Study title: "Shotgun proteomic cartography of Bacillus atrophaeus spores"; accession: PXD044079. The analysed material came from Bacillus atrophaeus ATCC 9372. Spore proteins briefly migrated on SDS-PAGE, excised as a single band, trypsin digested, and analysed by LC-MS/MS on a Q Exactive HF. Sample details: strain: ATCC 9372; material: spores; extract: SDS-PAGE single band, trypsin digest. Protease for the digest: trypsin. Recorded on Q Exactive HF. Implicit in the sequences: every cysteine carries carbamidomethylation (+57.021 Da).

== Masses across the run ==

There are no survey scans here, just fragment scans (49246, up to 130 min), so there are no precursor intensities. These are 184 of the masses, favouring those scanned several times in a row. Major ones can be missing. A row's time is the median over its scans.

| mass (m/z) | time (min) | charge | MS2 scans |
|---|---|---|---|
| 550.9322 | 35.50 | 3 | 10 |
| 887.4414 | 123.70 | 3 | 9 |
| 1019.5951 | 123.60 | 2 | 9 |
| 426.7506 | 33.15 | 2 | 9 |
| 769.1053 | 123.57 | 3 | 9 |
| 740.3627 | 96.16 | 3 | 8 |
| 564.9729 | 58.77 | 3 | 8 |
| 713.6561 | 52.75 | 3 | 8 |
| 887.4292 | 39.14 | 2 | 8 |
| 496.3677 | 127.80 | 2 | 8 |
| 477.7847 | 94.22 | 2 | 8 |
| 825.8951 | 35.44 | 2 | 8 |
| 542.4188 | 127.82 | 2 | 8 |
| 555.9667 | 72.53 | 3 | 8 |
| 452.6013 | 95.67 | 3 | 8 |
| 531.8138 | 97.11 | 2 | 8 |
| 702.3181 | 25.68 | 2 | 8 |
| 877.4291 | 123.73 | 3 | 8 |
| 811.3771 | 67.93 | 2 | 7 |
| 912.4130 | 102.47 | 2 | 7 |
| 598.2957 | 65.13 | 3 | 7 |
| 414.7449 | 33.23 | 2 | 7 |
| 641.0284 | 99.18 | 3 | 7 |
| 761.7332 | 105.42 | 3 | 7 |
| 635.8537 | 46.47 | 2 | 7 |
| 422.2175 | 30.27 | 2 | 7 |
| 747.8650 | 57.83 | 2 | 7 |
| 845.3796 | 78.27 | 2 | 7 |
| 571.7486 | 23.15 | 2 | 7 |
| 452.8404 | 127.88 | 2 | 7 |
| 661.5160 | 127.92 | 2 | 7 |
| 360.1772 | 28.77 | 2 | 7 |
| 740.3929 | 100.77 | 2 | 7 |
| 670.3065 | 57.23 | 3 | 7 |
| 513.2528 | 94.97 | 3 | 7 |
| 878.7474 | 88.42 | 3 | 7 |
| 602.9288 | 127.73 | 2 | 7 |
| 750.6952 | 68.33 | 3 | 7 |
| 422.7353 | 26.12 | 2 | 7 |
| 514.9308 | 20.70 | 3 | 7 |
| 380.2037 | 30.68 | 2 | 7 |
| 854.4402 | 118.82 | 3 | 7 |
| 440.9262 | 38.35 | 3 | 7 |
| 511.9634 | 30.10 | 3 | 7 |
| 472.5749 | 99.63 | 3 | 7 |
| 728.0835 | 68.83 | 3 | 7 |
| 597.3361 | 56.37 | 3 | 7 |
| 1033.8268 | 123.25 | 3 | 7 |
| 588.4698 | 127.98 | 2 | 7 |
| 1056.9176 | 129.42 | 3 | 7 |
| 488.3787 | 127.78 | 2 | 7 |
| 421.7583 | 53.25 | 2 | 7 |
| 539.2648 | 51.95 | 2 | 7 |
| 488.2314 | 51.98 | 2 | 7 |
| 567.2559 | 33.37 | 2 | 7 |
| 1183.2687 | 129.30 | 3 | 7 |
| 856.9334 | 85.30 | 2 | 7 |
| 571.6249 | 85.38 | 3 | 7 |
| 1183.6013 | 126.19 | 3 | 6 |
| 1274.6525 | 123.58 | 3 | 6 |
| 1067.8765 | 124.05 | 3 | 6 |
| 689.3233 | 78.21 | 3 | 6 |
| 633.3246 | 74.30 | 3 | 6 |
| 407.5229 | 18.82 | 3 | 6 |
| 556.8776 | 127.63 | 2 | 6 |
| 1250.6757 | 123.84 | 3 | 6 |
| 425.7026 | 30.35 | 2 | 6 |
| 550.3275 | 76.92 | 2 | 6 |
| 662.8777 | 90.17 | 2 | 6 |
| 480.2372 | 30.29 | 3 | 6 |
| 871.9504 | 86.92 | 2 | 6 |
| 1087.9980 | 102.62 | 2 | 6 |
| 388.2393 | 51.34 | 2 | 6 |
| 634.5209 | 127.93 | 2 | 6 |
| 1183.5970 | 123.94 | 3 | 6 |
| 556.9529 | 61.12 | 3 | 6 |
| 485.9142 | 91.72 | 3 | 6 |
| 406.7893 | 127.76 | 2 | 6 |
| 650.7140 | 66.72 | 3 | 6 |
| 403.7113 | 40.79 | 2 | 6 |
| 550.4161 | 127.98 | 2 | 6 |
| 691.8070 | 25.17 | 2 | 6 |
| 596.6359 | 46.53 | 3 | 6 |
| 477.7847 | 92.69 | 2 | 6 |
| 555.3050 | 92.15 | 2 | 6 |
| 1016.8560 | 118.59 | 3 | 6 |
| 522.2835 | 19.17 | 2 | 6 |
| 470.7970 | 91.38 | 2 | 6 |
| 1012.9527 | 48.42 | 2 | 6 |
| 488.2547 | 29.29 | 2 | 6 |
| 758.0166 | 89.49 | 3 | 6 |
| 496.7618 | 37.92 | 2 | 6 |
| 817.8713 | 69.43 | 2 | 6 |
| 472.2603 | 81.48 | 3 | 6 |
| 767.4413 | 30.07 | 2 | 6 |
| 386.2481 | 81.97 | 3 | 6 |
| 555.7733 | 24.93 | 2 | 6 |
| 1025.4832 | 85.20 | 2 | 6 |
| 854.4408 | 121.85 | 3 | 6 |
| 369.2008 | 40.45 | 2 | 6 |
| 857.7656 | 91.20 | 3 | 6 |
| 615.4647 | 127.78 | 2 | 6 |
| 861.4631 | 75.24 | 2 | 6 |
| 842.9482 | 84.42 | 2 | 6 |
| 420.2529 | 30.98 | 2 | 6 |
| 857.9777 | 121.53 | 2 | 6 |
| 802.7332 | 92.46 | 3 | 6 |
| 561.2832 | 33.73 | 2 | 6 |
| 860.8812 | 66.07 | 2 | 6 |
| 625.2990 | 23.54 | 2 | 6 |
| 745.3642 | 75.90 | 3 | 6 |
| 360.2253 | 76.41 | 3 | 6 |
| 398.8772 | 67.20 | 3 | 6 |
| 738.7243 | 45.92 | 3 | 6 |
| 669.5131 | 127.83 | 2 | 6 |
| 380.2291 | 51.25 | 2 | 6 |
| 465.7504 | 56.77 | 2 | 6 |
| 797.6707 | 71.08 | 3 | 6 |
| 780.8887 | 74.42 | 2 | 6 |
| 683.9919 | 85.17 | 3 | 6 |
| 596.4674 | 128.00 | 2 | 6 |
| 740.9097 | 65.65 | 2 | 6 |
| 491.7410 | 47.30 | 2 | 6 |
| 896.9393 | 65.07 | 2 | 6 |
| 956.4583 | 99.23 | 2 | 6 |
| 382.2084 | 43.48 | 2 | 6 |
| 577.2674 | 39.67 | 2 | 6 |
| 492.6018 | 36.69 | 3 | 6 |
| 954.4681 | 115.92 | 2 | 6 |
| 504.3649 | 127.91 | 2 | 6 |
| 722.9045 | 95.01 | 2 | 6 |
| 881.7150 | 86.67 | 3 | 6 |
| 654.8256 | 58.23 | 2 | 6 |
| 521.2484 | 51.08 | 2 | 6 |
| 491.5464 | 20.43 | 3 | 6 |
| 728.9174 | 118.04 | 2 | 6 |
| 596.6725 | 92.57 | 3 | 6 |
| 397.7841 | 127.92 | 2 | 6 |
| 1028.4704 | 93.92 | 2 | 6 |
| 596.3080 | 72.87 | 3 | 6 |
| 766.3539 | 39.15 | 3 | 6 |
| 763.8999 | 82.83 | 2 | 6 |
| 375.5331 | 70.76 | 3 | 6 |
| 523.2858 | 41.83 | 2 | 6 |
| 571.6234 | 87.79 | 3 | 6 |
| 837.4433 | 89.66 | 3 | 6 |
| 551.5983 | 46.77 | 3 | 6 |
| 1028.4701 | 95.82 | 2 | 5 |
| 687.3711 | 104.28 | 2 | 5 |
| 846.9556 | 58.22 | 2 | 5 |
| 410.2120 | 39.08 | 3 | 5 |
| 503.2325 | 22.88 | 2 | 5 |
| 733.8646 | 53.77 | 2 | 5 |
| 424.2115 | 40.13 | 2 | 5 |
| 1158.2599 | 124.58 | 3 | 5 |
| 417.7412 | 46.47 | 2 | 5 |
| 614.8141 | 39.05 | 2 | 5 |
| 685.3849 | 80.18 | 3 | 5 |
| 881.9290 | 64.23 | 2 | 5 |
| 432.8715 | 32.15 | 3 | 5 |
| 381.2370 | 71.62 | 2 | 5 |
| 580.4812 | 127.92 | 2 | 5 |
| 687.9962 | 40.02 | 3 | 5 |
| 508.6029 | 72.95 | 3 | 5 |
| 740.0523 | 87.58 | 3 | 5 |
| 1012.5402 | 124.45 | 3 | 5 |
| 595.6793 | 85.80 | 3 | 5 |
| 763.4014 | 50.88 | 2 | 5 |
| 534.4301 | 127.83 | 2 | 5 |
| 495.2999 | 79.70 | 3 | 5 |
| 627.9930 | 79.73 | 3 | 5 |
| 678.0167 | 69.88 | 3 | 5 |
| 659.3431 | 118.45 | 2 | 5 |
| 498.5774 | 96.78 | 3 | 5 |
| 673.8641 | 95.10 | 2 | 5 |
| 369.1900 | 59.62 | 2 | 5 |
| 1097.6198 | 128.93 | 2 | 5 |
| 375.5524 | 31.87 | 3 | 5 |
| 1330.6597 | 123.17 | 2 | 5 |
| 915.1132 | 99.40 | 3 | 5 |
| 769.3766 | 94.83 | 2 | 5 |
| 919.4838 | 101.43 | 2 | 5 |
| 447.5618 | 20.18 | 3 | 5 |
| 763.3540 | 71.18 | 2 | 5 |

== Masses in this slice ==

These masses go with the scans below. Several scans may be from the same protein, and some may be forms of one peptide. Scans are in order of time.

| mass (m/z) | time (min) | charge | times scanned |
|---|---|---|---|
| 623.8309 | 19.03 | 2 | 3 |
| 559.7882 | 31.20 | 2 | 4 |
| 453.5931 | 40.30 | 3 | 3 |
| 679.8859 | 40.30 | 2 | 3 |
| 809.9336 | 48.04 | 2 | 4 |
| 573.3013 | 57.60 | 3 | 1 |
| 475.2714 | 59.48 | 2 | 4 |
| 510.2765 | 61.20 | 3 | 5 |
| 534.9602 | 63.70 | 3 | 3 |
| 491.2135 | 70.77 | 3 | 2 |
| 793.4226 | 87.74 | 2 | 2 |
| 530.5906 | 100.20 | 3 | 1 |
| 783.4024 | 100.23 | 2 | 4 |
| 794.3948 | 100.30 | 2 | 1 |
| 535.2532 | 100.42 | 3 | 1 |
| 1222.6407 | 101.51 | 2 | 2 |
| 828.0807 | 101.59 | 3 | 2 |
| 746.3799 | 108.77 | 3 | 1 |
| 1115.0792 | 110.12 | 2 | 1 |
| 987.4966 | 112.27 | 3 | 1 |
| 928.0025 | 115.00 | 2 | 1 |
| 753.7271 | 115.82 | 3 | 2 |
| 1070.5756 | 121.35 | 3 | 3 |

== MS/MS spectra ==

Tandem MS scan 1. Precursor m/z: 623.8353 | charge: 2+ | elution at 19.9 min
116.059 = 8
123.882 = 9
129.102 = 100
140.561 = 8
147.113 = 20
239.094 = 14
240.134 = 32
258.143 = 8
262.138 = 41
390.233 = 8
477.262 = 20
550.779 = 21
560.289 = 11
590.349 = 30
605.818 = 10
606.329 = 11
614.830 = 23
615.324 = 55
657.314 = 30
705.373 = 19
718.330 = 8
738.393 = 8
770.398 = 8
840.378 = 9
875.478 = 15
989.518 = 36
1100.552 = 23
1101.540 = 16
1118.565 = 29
Assignments:
ion	m/z
y(1)-H2O	129.102
y(1)	147.113
b(2)-H2O	240.134
b(2)	258.143
y(2)	262.138
y(3)	390.233
y(4)	477.262
b(10)++	550.779
y(5)	590.349
p-H2O++	614.830
p-NH3++	615.324
b(6)	657.314
y(6)	705.373
b(7)	770.398
y(8)	875.478
y(9)	989.518
b(10)	1100.552
y(10)-NH3	1101.540
y(10)	1118.565
Top candidate: KENGIDLSKDK
Probability correct: 0.99
Alternative assignments: none

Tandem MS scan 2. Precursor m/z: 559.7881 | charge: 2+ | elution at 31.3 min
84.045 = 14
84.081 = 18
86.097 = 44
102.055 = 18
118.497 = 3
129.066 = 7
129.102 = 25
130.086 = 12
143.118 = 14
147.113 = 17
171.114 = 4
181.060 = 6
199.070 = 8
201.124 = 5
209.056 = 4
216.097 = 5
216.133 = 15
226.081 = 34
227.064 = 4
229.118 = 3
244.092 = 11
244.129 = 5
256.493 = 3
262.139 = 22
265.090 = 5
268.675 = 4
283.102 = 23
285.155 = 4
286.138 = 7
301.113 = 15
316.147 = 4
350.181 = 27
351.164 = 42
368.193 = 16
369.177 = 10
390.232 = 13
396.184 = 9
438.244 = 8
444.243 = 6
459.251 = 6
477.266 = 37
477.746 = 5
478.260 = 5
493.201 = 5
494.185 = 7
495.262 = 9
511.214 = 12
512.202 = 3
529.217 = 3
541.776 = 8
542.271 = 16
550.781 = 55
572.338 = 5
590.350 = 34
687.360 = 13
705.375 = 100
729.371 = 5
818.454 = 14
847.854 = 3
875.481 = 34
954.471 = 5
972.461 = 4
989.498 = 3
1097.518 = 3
Relative to scan 1, this peptide measures about 128.09 Da lighter. Recurring here: that scan's y(1), y(2), y(3), y(4), y(5), y(6) and y(8). Shifted by that mass: that scan's b(6) to 529.217 (b(5) here), b(10) to 972.461 (b(9) here).
Assignments:
ion	m/z
immonium E-H2O	84.045
immonium K-NH3	84.081
immonium L/I	86.097
a(1)	102.055
y(1)-H2O	129.102
y(1)-NH3	130.086
int. GI-CO	143.118
y(1)	147.113
int. GI	171.114
int. LS	201.124
a(2)	216.097
int. SK	216.133
b(2)-H2O	226.081
b(2)-NH3	227.064
int. ID	229.118
b(2)	244.092
y(2)-H2O	244.129
y(2)	262.139
b(3)-H2O	283.102
int. NGI	285.155
int. GID	286.138
b(3)	301.113
int. DLS	316.147
y(3)	390.232
b(4)-H2O	396.184
y(8)++	438.244
int. DLSK	444.243
y(4)-H2O	459.251
y(4)	477.266
y(9)++	495.262
b(5)-H2O	511.214
b(5)-NH3	512.202
b(5)	529.217
p-H2O++	550.781
y(5)-H2O	572.338
y(5)	590.350
y(6)-H2O	687.360
y(6)	705.375
y(7)	818.454
y(8)	875.481
b(9)	972.461
Top candidate: ENGIDLSKDK
Probability correct: 0.99
Alternative assignments: none

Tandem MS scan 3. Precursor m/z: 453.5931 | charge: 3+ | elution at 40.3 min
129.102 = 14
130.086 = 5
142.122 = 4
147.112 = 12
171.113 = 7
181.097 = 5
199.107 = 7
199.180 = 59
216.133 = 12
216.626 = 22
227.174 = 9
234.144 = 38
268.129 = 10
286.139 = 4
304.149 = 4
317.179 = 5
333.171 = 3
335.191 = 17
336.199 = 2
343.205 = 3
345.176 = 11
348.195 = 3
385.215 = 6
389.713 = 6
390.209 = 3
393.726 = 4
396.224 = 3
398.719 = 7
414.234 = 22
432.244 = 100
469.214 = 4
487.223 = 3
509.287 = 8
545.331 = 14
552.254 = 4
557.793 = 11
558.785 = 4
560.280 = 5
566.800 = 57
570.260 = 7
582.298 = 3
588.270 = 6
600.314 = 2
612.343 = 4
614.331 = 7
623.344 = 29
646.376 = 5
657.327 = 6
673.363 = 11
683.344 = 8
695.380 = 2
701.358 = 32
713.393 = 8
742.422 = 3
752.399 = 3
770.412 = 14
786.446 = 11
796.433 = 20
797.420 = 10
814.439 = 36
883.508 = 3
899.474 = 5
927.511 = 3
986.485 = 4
Assignments:
ion	m/z
y(1)-H2O	129.102
y(1)-NH3	130.086
y(1)	147.112
int. PT-CO	171.113
int. PT-H2O	181.097
int. PT	199.107
a(2)	199.180
y(2)-H2O	216.133
y(4)++	216.626
b(2)	227.174
y(2)	234.144
int. PTS-H2O	268.129
int. PTS	286.139
y(3)-H2O	317.179
y(3)	335.191
b(6)-H2O++	348.195
int. IDR	385.215
b(7)-H2O++	398.719
y(4)-H2O	414.234
y(4)	432.244
int. DRNT	487.223
y(9)++	509.287
y(5)	545.331
y(10)-H2O++	557.793
y(10)++	566.800
b(5)	612.343
y(11)-H2O++	614.331
y(11)++	623.344
y(6)	646.376
b(6)-H2O	695.380
b(6)	713.393
a(7)	786.446
b(7)-H2O	796.433
b(7)-NH3	797.420
b(7)	814.439
Top candidate: LIDRNTTIPTSK
Probability correct: 0.99
Alternative assignments: none

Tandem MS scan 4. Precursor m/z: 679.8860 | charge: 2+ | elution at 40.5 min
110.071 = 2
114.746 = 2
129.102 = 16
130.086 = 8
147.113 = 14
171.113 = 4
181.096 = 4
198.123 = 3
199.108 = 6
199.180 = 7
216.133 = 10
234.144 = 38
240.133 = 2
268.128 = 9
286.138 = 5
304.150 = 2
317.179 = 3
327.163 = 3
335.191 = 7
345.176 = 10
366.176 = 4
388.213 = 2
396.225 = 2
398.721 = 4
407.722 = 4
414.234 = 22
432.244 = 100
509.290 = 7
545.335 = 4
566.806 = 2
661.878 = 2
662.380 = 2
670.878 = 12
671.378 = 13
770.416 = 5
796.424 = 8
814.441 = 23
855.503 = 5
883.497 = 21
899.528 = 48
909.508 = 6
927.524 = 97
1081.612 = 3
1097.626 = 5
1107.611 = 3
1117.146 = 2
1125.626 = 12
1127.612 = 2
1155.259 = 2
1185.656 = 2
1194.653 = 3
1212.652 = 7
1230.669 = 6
The same neutral mass as scan 3, at another charge and at about the same time. Shared peaks include scan 3's b(7), y(1), y(2), y(3), y(4), y(5), y(9)++ and y(10)++.
Assignments:
ion	m/z
y(1)-H2O	129.102
y(1)-NH3	130.086
y(1)	147.113
int. PT-CO	171.113
int. PT-H2O	181.096
int. PT	199.108
a(2)	199.180
y(2)-H2O	216.133
y(2)	234.144
int. PTS-H2O	268.128
int. PTS	286.138
y(3)-H2O	317.179
y(3)	335.191
b(7)-H2O++	398.721
b(7)++	407.722
y(4)-H2O	414.234
y(4)	432.244
y(9)++	509.290
y(5)	545.335
y(10)++	566.806
p-H2O++	670.878
p-NH3++	671.378
b(7)-H2O	796.424
b(7)	814.441
a(8)	899.528
b(8)-H2O	909.508
b(8)	927.524
a(10)	1097.626
b(10)-H2O	1107.611
b(10)	1125.626
b(11)-H2O	1194.653
b(11)	1212.652
Top candidate: LIDRNTTIPTSK
Probability correct: 0.99
Alternative assignments: none

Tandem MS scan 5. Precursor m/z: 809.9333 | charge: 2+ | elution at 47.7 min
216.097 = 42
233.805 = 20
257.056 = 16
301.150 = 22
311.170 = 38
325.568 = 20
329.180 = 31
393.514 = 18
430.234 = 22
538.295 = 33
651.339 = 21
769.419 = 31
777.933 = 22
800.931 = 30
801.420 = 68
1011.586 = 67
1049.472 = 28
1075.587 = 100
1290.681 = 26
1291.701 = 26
Assignments:
ion	m/z
b(2)	216.097
b(3)-H2O	311.170
b(3)	329.180
y(9)++	538.295
p-CH4SO++	777.933
p-H2O++	800.931
p-NH3++	801.420
y(9)-CH4SO	1011.586
y(9)	1075.587
y(11)	1290.681
Top candidate: QSITNPNTIM[Oxidation]SIKR
Probability correct: 0.90
Alternative assignments: none

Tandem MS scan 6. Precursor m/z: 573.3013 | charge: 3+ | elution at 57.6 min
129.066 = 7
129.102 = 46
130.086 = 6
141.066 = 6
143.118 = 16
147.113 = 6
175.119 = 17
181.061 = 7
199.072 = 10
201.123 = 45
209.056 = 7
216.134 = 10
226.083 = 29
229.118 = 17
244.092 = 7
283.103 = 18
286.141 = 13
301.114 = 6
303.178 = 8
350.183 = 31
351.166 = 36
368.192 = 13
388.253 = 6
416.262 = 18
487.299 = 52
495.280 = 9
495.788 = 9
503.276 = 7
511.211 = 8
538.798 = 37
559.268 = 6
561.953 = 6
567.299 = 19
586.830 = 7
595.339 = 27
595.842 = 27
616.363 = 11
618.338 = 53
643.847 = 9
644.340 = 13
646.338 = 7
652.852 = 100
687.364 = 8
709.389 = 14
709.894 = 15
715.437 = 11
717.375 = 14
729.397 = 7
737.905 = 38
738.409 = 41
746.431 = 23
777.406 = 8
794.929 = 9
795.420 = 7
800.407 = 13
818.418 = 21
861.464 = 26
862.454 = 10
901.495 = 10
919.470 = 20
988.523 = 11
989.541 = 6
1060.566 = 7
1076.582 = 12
Against scan 2, this peptide measures about 599.32 Da heavier. The peaks in common include that scan's b(2) and b(3). Moved by the same mass, divided by the ion's charge: that scan's y(1) to 746.431 (y(6) here), y(2) to 861.464 (y(7) here), y(4) to 1076.582 (y(9) here), y(8)++ to 737.905 (y(13)++ here), y(9)++ to 794.929 (y(14)++ here).
Assignments:
ion	m/z
y(1)	175.119
int. LS	201.123
int. SK	216.134
b(2)-H2O	226.083
int. ID	229.118
b(2)	244.092
b(3)-H2O	283.103
int. GID	286.141
b(3)	301.114
y(2)	303.178
y(3)	416.262
y(4)	487.299
y(8)++	495.280
b(5)-H2O	511.211
y(9)++	538.798
p-H2O+++	567.299
y(10)-NH3++	586.830
y(10)++	595.339
y(10)++ iso1	595.842
y(5)	618.338
y(11)-H2O++	643.847
y(11)-NH3++	644.340
y(11)++	652.852
y(12)++	709.389
y(12)++ iso1	709.894
y(13)++	737.905
y(13)++ iso1	738.409
y(6)	746.431
y(14)++	794.929
y(7)	861.464
y(9)	1076.582
Top candidate: ENGIDLSKDKMALQR
Probability correct: 0.99
Alternative assignments: none

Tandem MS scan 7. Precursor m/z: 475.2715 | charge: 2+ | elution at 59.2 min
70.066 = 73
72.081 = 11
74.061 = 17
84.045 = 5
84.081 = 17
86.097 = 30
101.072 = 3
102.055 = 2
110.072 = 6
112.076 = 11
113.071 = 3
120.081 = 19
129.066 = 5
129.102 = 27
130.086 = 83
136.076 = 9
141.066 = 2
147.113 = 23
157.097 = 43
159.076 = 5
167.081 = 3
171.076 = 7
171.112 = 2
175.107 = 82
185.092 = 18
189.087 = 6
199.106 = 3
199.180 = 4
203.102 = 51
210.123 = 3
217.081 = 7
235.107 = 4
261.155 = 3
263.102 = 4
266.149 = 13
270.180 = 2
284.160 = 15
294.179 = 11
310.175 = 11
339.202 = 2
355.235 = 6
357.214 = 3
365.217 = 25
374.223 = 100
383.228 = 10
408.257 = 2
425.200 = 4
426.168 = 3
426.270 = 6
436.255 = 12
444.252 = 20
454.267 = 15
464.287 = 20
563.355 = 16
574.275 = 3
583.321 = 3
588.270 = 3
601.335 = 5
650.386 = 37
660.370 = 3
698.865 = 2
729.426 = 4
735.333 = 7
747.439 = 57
Assignments:
ion	m/z
immonium P	70.066
immonium V	72.081
a(1)	74.061
immonium K-NH3	84.081
immonium F	120.081
y(1)-H2O	129.102
y(1)-NH3	130.086
y(1)	147.113
int. VA	171.112
a(2)	175.107
b(2)-H2O	185.092
int. TP	199.106
b(2)	203.102
int. PSV-H2O	266.149
int. VVA	270.180
int. PSV	284.160
y(2)	294.179
int. SVVA	357.214
y(3)	365.217
y(7)++	374.223
int. PSVV	383.228
int. PSVVA	454.267
y(4)	464.287
y(5)	563.355
int. PSVVAF	601.335
y(6)	650.386
y(7)-H2O	729.426
y(7)	747.439
Top candidate: TTPSVVAFK
Probability correct: 0.99
Alternative assignments: none

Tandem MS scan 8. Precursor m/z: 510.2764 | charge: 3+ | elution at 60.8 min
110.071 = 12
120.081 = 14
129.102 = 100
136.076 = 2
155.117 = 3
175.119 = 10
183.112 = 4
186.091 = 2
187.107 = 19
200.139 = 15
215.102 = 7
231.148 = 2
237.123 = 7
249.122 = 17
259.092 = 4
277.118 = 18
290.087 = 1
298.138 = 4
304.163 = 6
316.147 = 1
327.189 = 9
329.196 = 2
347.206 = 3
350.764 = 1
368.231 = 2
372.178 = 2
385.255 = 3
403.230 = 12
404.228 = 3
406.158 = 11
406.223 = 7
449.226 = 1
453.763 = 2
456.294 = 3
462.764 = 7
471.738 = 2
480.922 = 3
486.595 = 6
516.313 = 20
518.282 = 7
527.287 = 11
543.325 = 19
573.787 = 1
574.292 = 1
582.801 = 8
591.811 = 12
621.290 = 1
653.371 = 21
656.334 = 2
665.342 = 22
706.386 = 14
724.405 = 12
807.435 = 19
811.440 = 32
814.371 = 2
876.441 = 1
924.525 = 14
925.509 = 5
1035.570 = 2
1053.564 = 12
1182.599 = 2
Assignments:
ion	m/z
immonium H	110.071
immonium F	120.081
y(1)	175.119
b(2)-NH3	183.112
b(2)	200.139
int. FE-CO	249.122
int. EE	259.092
int. FE	277.118
y(2)	304.163
y(5)++	327.189
b(3)-H2O	329.196
b(3)	347.206
int. EEL	372.178
y(3)	403.230
int. FEE	406.158
y(7)++	406.223
y(8)-H2O++	453.763
y(8)++	462.764
y(12)+++	486.595
y(4)	516.313
y(9)-H2O++	518.282
y(9)++	527.287
y(10)-H2O++	582.801
y(10)++	591.811
y(5)	653.371
y(11)-H2O++	656.334
y(11)++	665.342
y(6)	724.405
y(7)	811.440
b(8)	876.441
y(8)	924.525
y(9)	1053.564
y(10)	1182.599
Top candidate: AKFEELSAHLVER
Probability correct: 0.99
Alternative assignments: none
Probable co-eluting peptide: DVTYSAPLR, 2+, precursor 511.27. Ions: b(2) 215.102, b(3) 316.147, y(3) 385.255, y(4) 456.294, y(5) 543.325, y(6) 706.386, y(7) 807.435

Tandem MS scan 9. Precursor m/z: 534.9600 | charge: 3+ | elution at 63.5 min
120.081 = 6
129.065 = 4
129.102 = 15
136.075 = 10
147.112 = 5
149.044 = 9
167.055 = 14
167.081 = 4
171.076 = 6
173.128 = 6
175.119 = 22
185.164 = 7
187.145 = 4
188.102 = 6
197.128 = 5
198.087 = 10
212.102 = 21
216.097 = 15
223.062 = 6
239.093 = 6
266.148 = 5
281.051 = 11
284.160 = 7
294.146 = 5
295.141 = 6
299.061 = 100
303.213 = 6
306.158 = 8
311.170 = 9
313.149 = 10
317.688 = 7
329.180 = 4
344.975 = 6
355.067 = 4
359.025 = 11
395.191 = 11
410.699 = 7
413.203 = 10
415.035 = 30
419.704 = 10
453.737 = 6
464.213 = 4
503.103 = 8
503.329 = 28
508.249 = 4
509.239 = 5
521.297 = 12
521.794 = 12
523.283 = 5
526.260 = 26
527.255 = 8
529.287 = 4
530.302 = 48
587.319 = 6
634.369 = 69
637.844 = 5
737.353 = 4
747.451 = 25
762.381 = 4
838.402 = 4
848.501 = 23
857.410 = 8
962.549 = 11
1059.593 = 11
Compared with scan 5, the neutral mass is about 15.99 Da lighter. Shared peaks include that scan's b(2) and b(3). Moved by the same mass, divided by the ion's charge: that scan's y(9) to 1059.593, y(9)++ to 530.302.
Assignments:
ion	m/z
y(1)	175.119
a(2)	188.102
b(2)-H2O	198.087
int. NP	212.102
b(2)	216.097
int. TNP-H2O	295.141
y(2)	303.213
b(3)-H2O	311.170
int. TNP	313.149
y(5)++	317.688
b(3)	329.180
b(4)-NH3	413.203
y(4)	503.329
y(9)-H2O++	521.297
y(9)-NH3++	521.794
b(5)-H2O	526.260
p-NH3+++	529.287
y(9)++	530.302
y(10)++	587.319
y(5)	634.369
y(11)++	637.844
b(7)-H2O	737.353
y(6)	747.451
b(8)-H2O	838.402
y(7)	848.501
y(8)	962.549
y(9)	1059.593
Top candidate: QSITNPNTIMSIKR
Probability correct: 0.99
Alternative assignments: none

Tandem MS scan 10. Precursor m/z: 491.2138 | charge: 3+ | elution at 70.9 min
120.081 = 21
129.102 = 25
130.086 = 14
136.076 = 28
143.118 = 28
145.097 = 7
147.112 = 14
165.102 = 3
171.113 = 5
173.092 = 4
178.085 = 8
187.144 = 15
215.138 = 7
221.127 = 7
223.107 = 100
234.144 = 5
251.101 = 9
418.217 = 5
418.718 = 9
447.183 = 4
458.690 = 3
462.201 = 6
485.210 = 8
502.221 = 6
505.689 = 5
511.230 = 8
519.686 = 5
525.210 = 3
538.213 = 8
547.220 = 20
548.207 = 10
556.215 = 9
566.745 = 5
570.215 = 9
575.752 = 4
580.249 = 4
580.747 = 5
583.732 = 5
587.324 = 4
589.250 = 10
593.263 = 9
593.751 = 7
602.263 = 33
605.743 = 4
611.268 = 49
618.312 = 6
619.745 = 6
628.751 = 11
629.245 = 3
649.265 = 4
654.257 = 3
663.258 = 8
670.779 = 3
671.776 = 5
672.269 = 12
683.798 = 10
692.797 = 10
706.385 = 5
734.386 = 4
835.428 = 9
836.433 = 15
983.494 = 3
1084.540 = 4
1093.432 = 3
Assignments:
ion	m/z
y(1)-H2O	129.102
y(1)-NH3	130.086
immonium Y	136.076
int. LG-CO	143.118
y(1)	147.112
int. LG	171.113
a(2)	223.107
y(2)	234.144
b(2)	251.101
y(12)+++	462.201
p-H2O+++	485.210
y(9)-H2O++	502.221
y(9)++	511.230
b(5)	538.213
y(10)-H2O++	566.745
y(10)++	575.752
y(11)-H2O++	602.263
y(11)++	611.268
y(12)-H2O++	683.798
y(12)++	692.797
Top candidate: SYAESYLGETVSK plus a calcium ion in place of two protons (+37.947 Da), site not determined
Probability correct: 0.90
Alternative assignments: none

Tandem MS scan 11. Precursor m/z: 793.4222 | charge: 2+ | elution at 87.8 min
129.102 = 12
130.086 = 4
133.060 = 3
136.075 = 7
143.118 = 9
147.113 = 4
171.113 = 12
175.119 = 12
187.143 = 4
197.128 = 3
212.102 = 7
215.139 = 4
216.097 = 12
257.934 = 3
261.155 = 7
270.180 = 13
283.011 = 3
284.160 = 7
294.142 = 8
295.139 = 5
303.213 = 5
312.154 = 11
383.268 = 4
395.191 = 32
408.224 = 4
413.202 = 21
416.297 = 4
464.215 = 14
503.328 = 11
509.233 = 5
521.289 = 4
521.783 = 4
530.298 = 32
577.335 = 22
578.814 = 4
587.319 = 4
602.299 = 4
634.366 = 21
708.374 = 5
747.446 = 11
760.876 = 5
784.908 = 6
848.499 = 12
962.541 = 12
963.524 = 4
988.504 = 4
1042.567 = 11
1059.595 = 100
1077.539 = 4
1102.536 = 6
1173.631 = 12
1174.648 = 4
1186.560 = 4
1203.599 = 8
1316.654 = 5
Relative to scan 9, this peptide measures about 17.03 Da lighter. Shared peaks include scan 9's y(4), y(5), y(6), y(7), y(8), y(9), y(9)++ and y(10)++. Moved by the same mass: that scan's b(3) to 312.154.
Assignments:
ion	m/z
y(1)	175.119
int. IT-CO	187.143
int. IT-H2O	197.128
int. NP	212.102
int. IT	215.139
int. TN	216.097
a(3)	284.160
b(3)-H2O	294.142
y(2)	303.213
b(3)	312.154
b(4)-H2O	395.191
b(4)	413.202
y(3)	416.297
y(4)	503.328
b(5)-H2O	509.233
y(9)-H2O++	521.289
y(9)-NH3++	521.783
y(9)++	530.298
y(10)-NH3++	578.814
y(10)++	587.319
y(5)	634.366
y(6)	747.446
p-NH3++	784.908
y(7)	848.499
y(8)	962.541
y(9)-NH3	1042.567
y(9)	1059.595
y(10)	1173.631
Top candidate: [Gln->pyro-Glu]-QSITNPNTIMSIKR
Probability correct: 0.99
Alternative assignments: none

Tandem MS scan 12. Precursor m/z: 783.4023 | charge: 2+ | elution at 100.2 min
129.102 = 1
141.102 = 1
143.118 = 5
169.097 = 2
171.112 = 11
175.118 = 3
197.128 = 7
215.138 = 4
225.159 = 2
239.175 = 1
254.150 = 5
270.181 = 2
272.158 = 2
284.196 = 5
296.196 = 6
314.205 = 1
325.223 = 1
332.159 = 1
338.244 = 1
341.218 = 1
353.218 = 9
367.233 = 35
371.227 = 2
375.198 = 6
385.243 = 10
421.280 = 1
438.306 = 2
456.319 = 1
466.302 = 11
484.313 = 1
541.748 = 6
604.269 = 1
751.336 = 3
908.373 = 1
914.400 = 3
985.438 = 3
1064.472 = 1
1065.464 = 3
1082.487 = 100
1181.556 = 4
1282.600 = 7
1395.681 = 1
Assignments:
ion	m/z
int. PA-CO	141.102
a(2)	143.118
int. PA	169.097
b(2)	171.112
y(1)	175.118
int. VP	197.128
int. IT	215.138
b(3)	284.196
int. VIT-H2O	296.196
int. VIT	314.205
int. PAY	332.159
b(4)-H2O	367.233
y(3)	375.198
b(4)	385.243
a(5)	456.319
b(5)-H2O	466.302
b(5)	484.313
y(9)++	541.748
y(5)	604.269
y(6)	751.336
y(7)	914.400
y(8)	985.438
y(9)-H2O	1064.472
y(9)-NH3	1065.464
y(9)	1082.487
y(10)	1181.556
y(11)	1282.600
y(12)	1395.681
Top candidate: AVITVPAYFNDAER
Probability correct: 0.99
Alternative assignments: none

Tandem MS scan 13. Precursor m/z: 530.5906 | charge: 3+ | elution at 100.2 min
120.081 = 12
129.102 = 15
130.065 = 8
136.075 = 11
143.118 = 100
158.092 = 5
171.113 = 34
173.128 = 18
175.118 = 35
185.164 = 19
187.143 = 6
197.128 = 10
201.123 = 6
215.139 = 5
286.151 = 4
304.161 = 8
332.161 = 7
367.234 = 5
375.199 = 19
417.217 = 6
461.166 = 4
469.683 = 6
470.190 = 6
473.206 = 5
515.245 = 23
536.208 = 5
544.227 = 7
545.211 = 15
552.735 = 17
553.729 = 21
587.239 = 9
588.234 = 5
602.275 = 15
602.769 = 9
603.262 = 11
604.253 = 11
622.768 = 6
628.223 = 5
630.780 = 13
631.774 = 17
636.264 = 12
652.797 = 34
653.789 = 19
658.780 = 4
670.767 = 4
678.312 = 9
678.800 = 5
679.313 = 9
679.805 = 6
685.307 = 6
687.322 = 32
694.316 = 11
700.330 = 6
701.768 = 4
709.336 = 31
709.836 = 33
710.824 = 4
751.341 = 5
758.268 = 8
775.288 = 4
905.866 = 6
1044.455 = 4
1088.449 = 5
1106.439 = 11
Against scan 12, the neutral mass is about 23.96 Da heavier. Recurring here: scan 12's b(2), y(1) and y(3). Moved by the same mass, divided by the ion's charge: that scan's y(5) to 628.223, y(6) to 775.288, y(9) to 1106.439, y(9)++ to 553.729.
Assignments:
ion	m/z
immonium F	120.081
immonium Y	136.075
a(2)	143.118
y(1)-NH3	158.092
b(2)	171.113
int. TV-CO	173.128
y(1)	175.118
int. IT-CO	187.143
int. VP	197.128
int. TV	201.123
int. IT	215.139
y(2)-H2O	286.151
y(2)	304.161
int. PAY	332.161
b(4)-H2O	367.234
y(3)	375.199
y(7)-NH3++	461.166
y(7)++	469.683
y(9)-NH3++	545.211
y(9)++	553.729
y(10)++	603.262
y(5)	628.223
y(11)++	653.789
y(13)-NH3++	751.341
y(6)-NH3	758.268
y(6)	775.288
y(9)-H2O	1088.449
y(9)	1106.439
Top candidate: AVITVPAYFNDAER and an aluminium ion in place of three protons (+23.958 Da), position not fixed by the fragments
Probability correct: 0.90
Alternative assignments: none

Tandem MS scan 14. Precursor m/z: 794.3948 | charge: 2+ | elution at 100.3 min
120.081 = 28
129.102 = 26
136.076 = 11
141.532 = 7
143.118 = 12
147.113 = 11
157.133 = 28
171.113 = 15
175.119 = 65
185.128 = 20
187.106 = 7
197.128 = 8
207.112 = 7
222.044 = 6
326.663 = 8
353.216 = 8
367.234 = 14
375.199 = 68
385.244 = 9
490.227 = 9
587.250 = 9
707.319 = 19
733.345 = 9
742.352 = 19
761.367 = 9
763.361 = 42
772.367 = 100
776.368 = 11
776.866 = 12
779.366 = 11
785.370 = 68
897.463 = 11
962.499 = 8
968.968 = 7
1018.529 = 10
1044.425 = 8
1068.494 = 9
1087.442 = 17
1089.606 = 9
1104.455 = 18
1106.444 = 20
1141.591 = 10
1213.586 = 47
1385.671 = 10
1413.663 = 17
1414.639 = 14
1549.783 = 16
Assignments:
ion	m/z
immonium F	120.081
immonium Y	136.076
a(2)	143.118
b(2)	171.113
y(1)	175.119
b(4)-H2O	367.234
y(3)	375.199
b(4)	385.244
y(9)-NH3	1087.442
b(11)	1213.586
a(13)	1385.671
b(13)	1413.663
Top candidate: AVITVPAYFNDAER plus a sodium ion in place of a proton (+21.982 Da), site not determined
Probability correct: 0.40
Alternative assignments: other 0.60

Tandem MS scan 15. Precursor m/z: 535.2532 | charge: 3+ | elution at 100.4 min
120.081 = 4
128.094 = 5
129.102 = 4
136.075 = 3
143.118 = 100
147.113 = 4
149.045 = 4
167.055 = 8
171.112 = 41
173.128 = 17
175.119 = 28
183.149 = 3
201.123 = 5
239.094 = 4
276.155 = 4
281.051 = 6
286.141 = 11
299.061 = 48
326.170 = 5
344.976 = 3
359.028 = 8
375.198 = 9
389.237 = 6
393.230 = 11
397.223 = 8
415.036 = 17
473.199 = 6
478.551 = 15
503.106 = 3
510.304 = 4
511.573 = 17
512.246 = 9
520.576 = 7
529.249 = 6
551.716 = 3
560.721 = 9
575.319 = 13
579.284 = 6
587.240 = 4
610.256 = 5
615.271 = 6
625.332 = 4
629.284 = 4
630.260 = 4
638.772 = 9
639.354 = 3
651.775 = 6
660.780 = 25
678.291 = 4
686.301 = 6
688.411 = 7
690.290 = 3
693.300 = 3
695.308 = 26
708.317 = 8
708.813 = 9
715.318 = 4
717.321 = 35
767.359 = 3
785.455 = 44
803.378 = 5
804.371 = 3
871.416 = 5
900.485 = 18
Assignments:
ion	m/z
immonium F	120.081
immonium Y	136.075
a(2)	143.118
b(2)	171.112
int. TV-CO	173.128
y(1)	175.119
int. TV	201.123
y(3)	375.198
y(12)+++	478.551
y(13)+++	511.573
p-H2O+++	529.249
y(9)-H2O++	551.716
y(9)++	560.721
y(10)++	610.256
y(11)-H2O++	651.775
y(11)++	660.780
y(12)-H2O++	708.317
y(12)-NH3++	708.813
y(12)++	717.321
Top candidate: AVITVPAYFNDAER with a calcium ion in place of two protons (+37.947 Da); the site is not settled
Probability correct: 0.35
Alternative assignments: other 0.65

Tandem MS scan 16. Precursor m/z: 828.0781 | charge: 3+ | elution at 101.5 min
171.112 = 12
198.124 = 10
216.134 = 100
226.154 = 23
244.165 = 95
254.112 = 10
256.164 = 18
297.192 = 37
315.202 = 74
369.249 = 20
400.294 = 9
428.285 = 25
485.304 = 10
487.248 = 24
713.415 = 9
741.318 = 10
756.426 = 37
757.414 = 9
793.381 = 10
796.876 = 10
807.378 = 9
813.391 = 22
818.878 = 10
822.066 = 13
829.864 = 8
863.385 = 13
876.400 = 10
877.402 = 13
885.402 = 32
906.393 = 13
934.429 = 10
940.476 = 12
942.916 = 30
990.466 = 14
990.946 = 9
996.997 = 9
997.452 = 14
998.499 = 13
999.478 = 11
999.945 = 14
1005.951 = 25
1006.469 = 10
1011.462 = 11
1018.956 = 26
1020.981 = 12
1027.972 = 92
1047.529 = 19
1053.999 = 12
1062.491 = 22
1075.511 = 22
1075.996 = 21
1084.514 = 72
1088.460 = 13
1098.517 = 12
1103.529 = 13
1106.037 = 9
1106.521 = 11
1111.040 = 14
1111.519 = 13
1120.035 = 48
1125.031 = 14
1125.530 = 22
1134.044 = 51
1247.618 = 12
Assignments:
ion	m/z
int. IG	171.112
b(2)-H2O	198.124
b(2)	216.134
y(2)-H2O	226.154
y(2)	244.165
b(3)-H2O	297.192
b(3)	315.202
a(4)	400.294
b(4)	428.285
b(5)	485.304
y(5)	487.248
b(7)	713.415
y(14)-NH3++	741.318
p-H2O+++	822.066
y(17)-H2O++	876.400
y(17)++	885.402
y(18)++	942.916
y(19)-H2O++	990.466
y(19)-NH3++	990.946
b(19)++	998.499
y(19)++	999.478
y(20)-H2O++	1018.956
y(20)++	1027.972
y(21)-H2O++	1075.511
y(21)-NH3++	1075.996
y(21)++	1084.514
b(22)-H2O++	1111.040
b(22)-NH3++	1111.519
b(22)++	1120.035
y(22)-H2O++	1125.031
y(22)-NH3++	1125.530
y(22)++	1134.044
Top candidate: SKVIGIDLGTTNSCVAVLEGGEPK with a calcium ion in place of two protons (+37.947 Da); the site is not settled
Probability correct: 0.40
Alternative assignments: other 0.60

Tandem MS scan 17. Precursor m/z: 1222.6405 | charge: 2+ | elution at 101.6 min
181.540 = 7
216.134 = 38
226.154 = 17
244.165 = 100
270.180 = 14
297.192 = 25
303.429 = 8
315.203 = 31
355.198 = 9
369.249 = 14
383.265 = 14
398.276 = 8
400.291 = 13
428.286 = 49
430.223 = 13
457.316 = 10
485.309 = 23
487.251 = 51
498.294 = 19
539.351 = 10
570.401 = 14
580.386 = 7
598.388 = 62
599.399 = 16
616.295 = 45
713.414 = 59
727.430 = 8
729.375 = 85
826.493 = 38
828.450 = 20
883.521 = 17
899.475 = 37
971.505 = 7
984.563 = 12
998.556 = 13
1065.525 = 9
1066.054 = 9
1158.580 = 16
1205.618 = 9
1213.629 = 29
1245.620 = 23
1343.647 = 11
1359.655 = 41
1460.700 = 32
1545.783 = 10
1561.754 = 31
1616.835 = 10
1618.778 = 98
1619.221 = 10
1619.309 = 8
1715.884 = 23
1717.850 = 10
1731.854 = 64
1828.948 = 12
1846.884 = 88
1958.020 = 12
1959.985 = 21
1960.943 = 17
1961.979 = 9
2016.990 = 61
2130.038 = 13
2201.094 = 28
Assignments:
ion	m/z
b(2)	216.134
y(2)-H2O	226.154
y(2)	244.165
int. VIG	270.180
b(3)-H2O	297.192
b(3)	315.203
y(3)-H2O	355.198
int. VIGI	383.265
int. KVIG	398.276
a(4)	400.291
b(4)	428.286
y(4)	430.223
a(5)	457.316
b(5)	485.309
y(5)	487.251
b(6)-H2O	580.386
b(6)	598.388
y(6)	616.295
b(7)	713.414
y(7)	729.375
b(8)	826.493
y(8)	828.450
b(9)	883.521
y(9)	899.475
b(10)	984.563
y(10)	998.556
y(21)++	1065.525
y(11)	1158.580
p-H2O++	1213.629
y(12)	1245.620
y(13)	1359.655
y(14)	1460.700
b(15)	1545.783
y(15)	1561.754
b(16)	1616.835
y(16)	1618.778
b(17)	1715.884
y(17)	1731.854
b(18)	1828.948
y(18)	1846.884
b(19)	1958.020
y(19)	1959.985
y(20)	2016.990
y(21)	2130.038
b(22)	2201.094
Top candidate: SKVIGIDLGTTNSCVAVLEGGEPK
Probability correct: 0.99
Alternative assignments: none

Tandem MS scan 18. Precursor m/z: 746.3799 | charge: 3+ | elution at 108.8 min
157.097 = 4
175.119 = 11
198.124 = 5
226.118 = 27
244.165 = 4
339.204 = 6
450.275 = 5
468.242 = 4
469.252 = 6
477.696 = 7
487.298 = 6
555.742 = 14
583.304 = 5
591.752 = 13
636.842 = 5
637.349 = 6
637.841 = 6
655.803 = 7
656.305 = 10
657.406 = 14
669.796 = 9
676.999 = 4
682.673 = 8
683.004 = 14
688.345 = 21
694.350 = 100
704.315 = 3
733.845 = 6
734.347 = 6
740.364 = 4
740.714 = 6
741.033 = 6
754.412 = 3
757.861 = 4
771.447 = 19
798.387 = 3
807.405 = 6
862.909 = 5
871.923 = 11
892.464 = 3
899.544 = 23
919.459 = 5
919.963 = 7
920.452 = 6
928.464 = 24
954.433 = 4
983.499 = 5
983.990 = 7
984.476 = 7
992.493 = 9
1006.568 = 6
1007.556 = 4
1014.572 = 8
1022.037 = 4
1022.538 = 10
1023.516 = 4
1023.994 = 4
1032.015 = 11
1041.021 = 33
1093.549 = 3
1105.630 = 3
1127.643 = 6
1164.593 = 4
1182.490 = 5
Assignments:
ion	m/z
b(2)	157.097
y(1)	175.119
int. PQ-CO	198.124
int. PQ	226.118
int. PQI	339.204
y(8)++	450.275
int. PQIE	468.242
y(4)	487.298
y(6)	657.406
y(18)+++	694.350
b(13)++	733.845
b(13)++ iso1	734.347
y(7)-NH3	754.412
y(13)++	757.861
y(7)	771.447
y(14)-H2O++	798.387
y(14)++	807.405
y(15)-H2O++	862.909
y(15)++	871.923
y(8)	899.544
y(16)-H2O++	919.459
y(16)-NH3++	919.963
y(16)++	928.464
y(17)-H2O++	983.499
y(17)-NH3++	983.990
y(17)++	992.493
y(9)	1014.572
b(19)++	1032.015
y(18)++	1041.021
y(10)	1127.643
Top candidate: GVPQIEVSFDIDKNGIVNVR + a calcium ion in place of two protons (+37.947 Da) (site open)
Probability correct: 0.90
Alternative assignments: none

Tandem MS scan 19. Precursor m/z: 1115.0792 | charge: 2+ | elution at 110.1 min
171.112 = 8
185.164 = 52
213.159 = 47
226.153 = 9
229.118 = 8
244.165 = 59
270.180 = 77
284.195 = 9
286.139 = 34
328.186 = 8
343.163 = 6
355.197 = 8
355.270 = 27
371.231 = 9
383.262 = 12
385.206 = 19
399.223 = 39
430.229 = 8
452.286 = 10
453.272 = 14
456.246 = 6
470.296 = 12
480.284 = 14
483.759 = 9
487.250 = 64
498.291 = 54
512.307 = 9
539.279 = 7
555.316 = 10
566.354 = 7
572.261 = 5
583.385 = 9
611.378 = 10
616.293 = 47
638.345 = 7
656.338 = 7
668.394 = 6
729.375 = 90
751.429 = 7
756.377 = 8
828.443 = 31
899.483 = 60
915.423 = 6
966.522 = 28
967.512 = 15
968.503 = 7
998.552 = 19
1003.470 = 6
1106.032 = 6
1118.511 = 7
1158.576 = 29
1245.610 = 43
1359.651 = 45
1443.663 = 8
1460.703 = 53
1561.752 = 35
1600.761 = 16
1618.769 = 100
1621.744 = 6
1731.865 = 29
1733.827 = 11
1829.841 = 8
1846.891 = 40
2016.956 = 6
Compared with scan 17, the neutral mass is about 215.12 Da lighter. Recurring here: that scan's y(11), y(12), y(13), y(14), y(15), y(16), y(17) and y(18). Moved by the same mass: that scan's b(4) to 213.159 (b(2) here), b(5) to 270.180 (b(3) here), b(6) to 383.262 (b(4) here), b(7) to 498.291 (b(5) here), b(8) to 611.378 (b(6) here).
Assignments:
ion	m/z
int. IG	171.112
a(2)	185.164
b(2)	213.159
y(2)-H2O	226.153
int. ID	229.118
y(2)	244.165
b(3)	270.180
int. IGI	284.195
int. GID	286.139
y(3)-H2O	355.197
a(4)	355.270
b(4)	383.262
int. IGID	399.223
y(4)	430.229
a(5)	470.296
b(5)-H2O	480.284
y(5)	487.250
b(5)	498.291
b(6)	611.378
y(6)	616.293
b(7)	668.394
y(7)	729.375
b(8)-H2O	751.429
y(8)	828.443
y(9)	899.483
y(18)-NH3++	915.423
b(10)-H2O	966.522
b(10)-NH3	967.512
y(10)	998.552
y(11)	1158.576
y(12)	1245.610
y(13)	1359.651
y(14)-NH3	1443.663
y(14)	1460.703
y(15)	1561.752
y(16)-H2O	1600.761
y(16)	1618.769
y(17)	1731.865
y(18)-NH3	1829.841
y(18)	1846.891
Top candidate: VIGIDLGTTNSCVAVLEGGEPK
Probability correct: 0.99
Alternative assignments: none

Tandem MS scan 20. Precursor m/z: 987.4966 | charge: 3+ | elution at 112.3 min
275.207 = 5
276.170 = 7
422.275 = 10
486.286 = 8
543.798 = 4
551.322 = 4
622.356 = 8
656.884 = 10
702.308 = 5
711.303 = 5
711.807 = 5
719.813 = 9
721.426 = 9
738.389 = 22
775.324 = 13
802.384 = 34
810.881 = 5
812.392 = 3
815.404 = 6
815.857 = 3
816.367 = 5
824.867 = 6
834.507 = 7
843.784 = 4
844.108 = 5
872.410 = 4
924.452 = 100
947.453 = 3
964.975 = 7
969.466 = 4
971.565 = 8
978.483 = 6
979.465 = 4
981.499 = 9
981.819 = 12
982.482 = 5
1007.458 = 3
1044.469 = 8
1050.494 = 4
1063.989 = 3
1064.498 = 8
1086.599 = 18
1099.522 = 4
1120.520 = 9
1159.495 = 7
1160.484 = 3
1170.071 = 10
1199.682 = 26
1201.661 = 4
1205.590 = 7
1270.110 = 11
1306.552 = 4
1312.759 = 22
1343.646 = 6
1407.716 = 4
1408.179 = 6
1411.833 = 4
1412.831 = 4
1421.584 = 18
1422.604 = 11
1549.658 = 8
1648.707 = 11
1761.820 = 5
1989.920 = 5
Assignments:
ion	m/z
y(2)	275.207
int. FK	276.170
y(3)	422.275
y(8)++	486.286
y(9)++	543.798
y(4)	551.322
y(5)	622.356
y(11)++	656.884
b(7)	702.308
b(14)++	711.303
b(14)++ iso1	711.807
y(6)	721.426
b(15)++	775.324
b(8)	815.404
b(16)-H2O++	815.857
b(16)++	824.867
y(7)	834.507
b(9)	872.410
y(8)	971.565
p-H2O+++	981.499
p-NH3+++	981.819
b(11)	1044.469
b(20)++	1063.989
b(20)++ iso1	1064.498
y(9)	1086.599
b(21)++	1120.520
b(12)	1159.495
b(22)++	1170.071
y(10)	1199.682
b(23)++	1205.590
b(24)++	1270.110
b(13)	1306.552
y(11)	1312.759
b(25)++	1343.646
b(26)++	1407.716
y(12)	1411.833
y(12) iso1	1412.831
b(14)	1421.584
b(15)	1549.658
b(16)	1648.707
b(17)	1761.820
b(19)	1989.920
Top candidate: STAGDNRLGGDDFDQVIIDHLVAEFKK
Probability correct: 0.99
Alternative assignments: none

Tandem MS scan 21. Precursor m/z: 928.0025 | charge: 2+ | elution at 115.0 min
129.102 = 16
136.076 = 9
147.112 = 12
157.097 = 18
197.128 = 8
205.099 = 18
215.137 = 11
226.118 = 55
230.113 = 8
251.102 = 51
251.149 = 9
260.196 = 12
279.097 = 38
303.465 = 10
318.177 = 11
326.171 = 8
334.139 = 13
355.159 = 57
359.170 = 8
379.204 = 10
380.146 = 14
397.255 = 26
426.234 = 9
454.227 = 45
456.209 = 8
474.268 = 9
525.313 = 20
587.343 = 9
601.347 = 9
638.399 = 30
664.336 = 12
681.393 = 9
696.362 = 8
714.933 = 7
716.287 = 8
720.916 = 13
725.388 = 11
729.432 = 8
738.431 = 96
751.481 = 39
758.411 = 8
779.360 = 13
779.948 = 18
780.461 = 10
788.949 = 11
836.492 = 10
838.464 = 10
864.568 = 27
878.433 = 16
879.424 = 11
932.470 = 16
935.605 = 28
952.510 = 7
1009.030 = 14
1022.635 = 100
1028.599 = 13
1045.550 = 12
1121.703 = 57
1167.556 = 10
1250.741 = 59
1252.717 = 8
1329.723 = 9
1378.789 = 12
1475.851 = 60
Assignments:
ion	m/z
y(1)-H2O	129.102
immonium Y	136.076
y(1)	147.112
int. PQ	226.118
a(2)	251.102
int. HL	251.149
y(2)	260.196
b(2)	279.097
int. PQE	355.159
b(3)	380.146
y(3)	397.255
int. PQEV	454.227
int. TPQE	456.209
y(4)	525.313
y(5)	638.399
y(12)-NH3++	681.393
b(6)-H2O	716.287
y(13)-H2O++	729.432
y(13)++	738.431
y(6)	751.481
y(14)-H2O++	779.948
y(14)++	788.949
y(7)	864.568
y(8)	935.605
y(9)	1022.635
y(10)	1121.703
y(11)	1250.741
y(12)	1378.789
y(13)	1475.851
Top candidate: DYTPQEVSAIILQHLK
Probability correct: 0.99
Alternative assignments: none

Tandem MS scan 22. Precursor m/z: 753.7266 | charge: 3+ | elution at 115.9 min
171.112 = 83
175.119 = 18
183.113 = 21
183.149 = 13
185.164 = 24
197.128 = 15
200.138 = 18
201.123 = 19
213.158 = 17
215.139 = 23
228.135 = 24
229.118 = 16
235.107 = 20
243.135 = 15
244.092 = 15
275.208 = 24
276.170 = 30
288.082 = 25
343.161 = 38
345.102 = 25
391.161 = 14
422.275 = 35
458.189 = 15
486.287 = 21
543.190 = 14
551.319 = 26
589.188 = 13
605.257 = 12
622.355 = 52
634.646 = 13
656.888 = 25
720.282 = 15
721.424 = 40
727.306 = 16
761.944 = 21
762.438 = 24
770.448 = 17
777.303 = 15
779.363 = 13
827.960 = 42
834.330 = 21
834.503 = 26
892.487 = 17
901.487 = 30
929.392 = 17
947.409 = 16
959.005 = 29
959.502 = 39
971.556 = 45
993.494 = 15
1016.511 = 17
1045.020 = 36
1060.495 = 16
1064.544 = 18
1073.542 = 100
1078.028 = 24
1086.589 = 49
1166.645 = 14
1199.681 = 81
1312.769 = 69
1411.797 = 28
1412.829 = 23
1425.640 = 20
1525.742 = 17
Compared with scan 20, this peptide measures about 701.31 Da lighter. Shared peaks include that scan's y(6), y(7), y(8), y(8)++, y(9), y(10), y(11) and y(11)++. Shifted by that mass: scan 20's b(11) to 343.161 (b(4) here), b(12) to 458.189 (b(5) here), b(14) to 720.282 (b(7) here), b(16) to 947.409 (b(9) here), b(17) to 1060.495 (b(10) here).
Assignments:
ion	m/z
b(2)	171.112
int. VI-CO	185.164
a(3)	200.138
int. ID-CO	201.123
int. VI	213.158
b(3)	228.135
int. ID	229.118
int. DQ	244.092
y(2)	275.208
int. FK	276.170
int. GDD	288.082
b(4)	343.161
int. GGDD	345.102
int. FDQ	391.161
y(3)	422.275
b(5)	458.189
y(8)++	486.287
y(4)	551.319
b(6)	605.257
y(5)	622.355
y(11)++	656.888
b(7)	720.282
y(6)	721.424
y(13)-NH3++	761.944
y(13)++	770.448
y(14)++	827.960
y(7)	834.503
y(15)-H2O++	892.487
y(15)++	901.487
b(9)-H2O	929.392
b(9)	947.409
y(16)++	959.005
y(16)++ iso1	959.502
y(8)	971.556
y(17)++	1016.511
y(18)++	1045.020
b(10)	1060.495
y(19)-H2O++	1064.544
y(19)++	1073.542
y(9)	1086.589
y(10)	1199.681
y(11)	1312.769
Top candidate: LGGDDFDQVIIDHLVAEFKK
Probability correct: 0.99
Alternative assignments: none

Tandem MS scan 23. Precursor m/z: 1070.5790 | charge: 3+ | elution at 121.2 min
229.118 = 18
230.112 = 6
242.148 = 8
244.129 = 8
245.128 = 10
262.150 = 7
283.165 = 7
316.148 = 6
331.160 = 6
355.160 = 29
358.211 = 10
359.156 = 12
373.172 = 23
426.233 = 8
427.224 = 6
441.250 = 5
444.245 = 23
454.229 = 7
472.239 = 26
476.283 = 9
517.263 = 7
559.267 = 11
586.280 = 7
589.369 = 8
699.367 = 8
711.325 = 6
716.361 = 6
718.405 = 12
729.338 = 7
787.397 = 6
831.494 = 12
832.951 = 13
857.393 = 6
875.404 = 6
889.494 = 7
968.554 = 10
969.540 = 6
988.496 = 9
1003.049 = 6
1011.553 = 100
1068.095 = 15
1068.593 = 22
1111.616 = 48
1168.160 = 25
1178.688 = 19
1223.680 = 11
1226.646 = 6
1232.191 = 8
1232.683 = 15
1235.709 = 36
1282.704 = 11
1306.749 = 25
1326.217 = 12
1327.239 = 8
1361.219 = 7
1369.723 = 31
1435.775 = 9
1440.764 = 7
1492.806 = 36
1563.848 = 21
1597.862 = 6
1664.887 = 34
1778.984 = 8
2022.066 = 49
Assignments:
ion	m/z
b(2)	229.118
int. TQ	230.112
int. QI	242.148
int. SGV	244.129
y(2)-NH3	245.128
y(2)	262.150
b(3)	316.148
int. SGVS	331.160
b(4)-H2O	355.160
y(3)-NH3	358.211
int. TAGE	359.156
b(4)	373.172
a(5)	444.245
b(5)-H2O	454.229
b(5)	472.239
y(4)	476.283
b(6)	559.267
y(5)	589.369
y(6)	718.405
b(8)-H2O	729.338
y(7)	831.494
y(16)++	832.951
b(9)-H2O	857.393
b(9)	875.404
y(17)++	889.494
y(8)	968.554
b(10)	988.496
y(19)-NH3++	1003.049
y(19)++	1011.553
y(20)++	1068.095
y(20)++ iso1	1068.593
y(21)++	1111.616
y(22)++	1168.160
y(10)	1178.688
y(23)-NH3++	1223.680
y(23)++	1232.191
y(23)++ iso1	1232.683
y(11)	1235.709
y(24)++	1282.704
y(12)	1306.749
y(25)++	1326.217
y(26)-NH3++	1361.219
y(26)++	1369.723
y(13)	1435.775
y(14)	1492.806
y(15)	1563.848
y(16)	1664.887
y(19)	2022.066
Top candidate: DLSGVSSTQISLPFITAGEAGPLHLELTLSR
Probability correct: 0.99
Alternative assignments: none

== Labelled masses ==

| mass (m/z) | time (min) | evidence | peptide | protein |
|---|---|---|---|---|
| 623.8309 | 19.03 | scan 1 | KENGIDLSKDK | dnaK |
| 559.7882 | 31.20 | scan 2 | ENGIDLSKDK | dnaK |
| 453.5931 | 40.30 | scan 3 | LIDRNTTIPTSK | dnaK |
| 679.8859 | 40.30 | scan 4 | LIDRNTTIPTSK | dnaK |
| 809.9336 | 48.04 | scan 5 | QSITNPNTIM[Oxidation]SIKR | dnaK |
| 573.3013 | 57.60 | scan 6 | ENGIDLSKDKMALQR | dnaK |
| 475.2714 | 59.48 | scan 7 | TTPSVVAFK | dnaK |
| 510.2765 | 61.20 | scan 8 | AKFEELSAHLVER | dnaK |
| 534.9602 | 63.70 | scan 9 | QSITNPNTIMSIKR | dnaK |
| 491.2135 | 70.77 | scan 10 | SYAESYLGETVSK and a calcium ion in place of two protons (+37.947 Da), position not fixed by the fragments | dnaK |
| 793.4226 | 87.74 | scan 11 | [Gln->pyro-Glu]-QSITNPNTIMSIKR | dnaK |
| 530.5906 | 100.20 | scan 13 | AVITVPAYFNDAER with an aluminium ion in place of three protons (+23.958 Da) (unlocalised) | dnaK |
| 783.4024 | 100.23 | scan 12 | AVITVPAYFNDAER | dnaK |
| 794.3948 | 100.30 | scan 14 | AVITVPAYFNDAER, carrying a sodium ion in place of a proton (+21.982 Da) at an undetermined site (only a guess) | dnaK, if the peptide is right |
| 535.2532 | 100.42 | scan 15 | AVITVPAYFNDAER + a calcium ion in place of two protons (+37.947 Da) (site open) (only a guess) | dnaK, if the peptide is right |
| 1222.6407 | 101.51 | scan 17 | SKVIGIDLGTTNSCVAVLEGGEPK | dnaK |
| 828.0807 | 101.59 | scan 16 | SKVIGIDLGTTNSCVAVLEGGEPK and a calcium ion in place of two protons (+37.947 Da), position not fixed by the fragments (only a guess) | dnaK, if the peptide is right |
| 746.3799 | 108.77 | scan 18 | GVPQIEVSFDIDKNGIVNVR, carrying a calcium ion in place of two protons (+37.947 Da) at an undetermined site | dnaK |
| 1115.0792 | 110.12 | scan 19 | VIGIDLGTTNSCVAVLEGGEPK | dnaK |
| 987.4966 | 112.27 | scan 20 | STAGDNRLGGDDFDQVIIDHLVAEFKK | dnaK |
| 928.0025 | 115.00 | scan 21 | DYTPQEVSAIILQHLK | dnaK |
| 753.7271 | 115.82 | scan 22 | LGGDDFDQVIIDHLVAEFKK | dnaK |
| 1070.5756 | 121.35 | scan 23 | DLSGVSSTQISLPFITAGEAGPLHLELTLSR | dnaK |

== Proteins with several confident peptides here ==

- Scans 1, 2, 3, 4, 5, 6, 7, 8, 9, 10, 11, 12, 13, 17, 18, 19, 20, 21, 22 and 23: 16 peptides of Chaperone protein DnaK (dnaK, A0ABN3ZBE7). These scans cover residues 2-25, 35-43, 56-69, 83-125, 190-231, 242-285, 381-392 and 438-457 of its 613 residues. Scans 14, 15 and 16 may belong here too.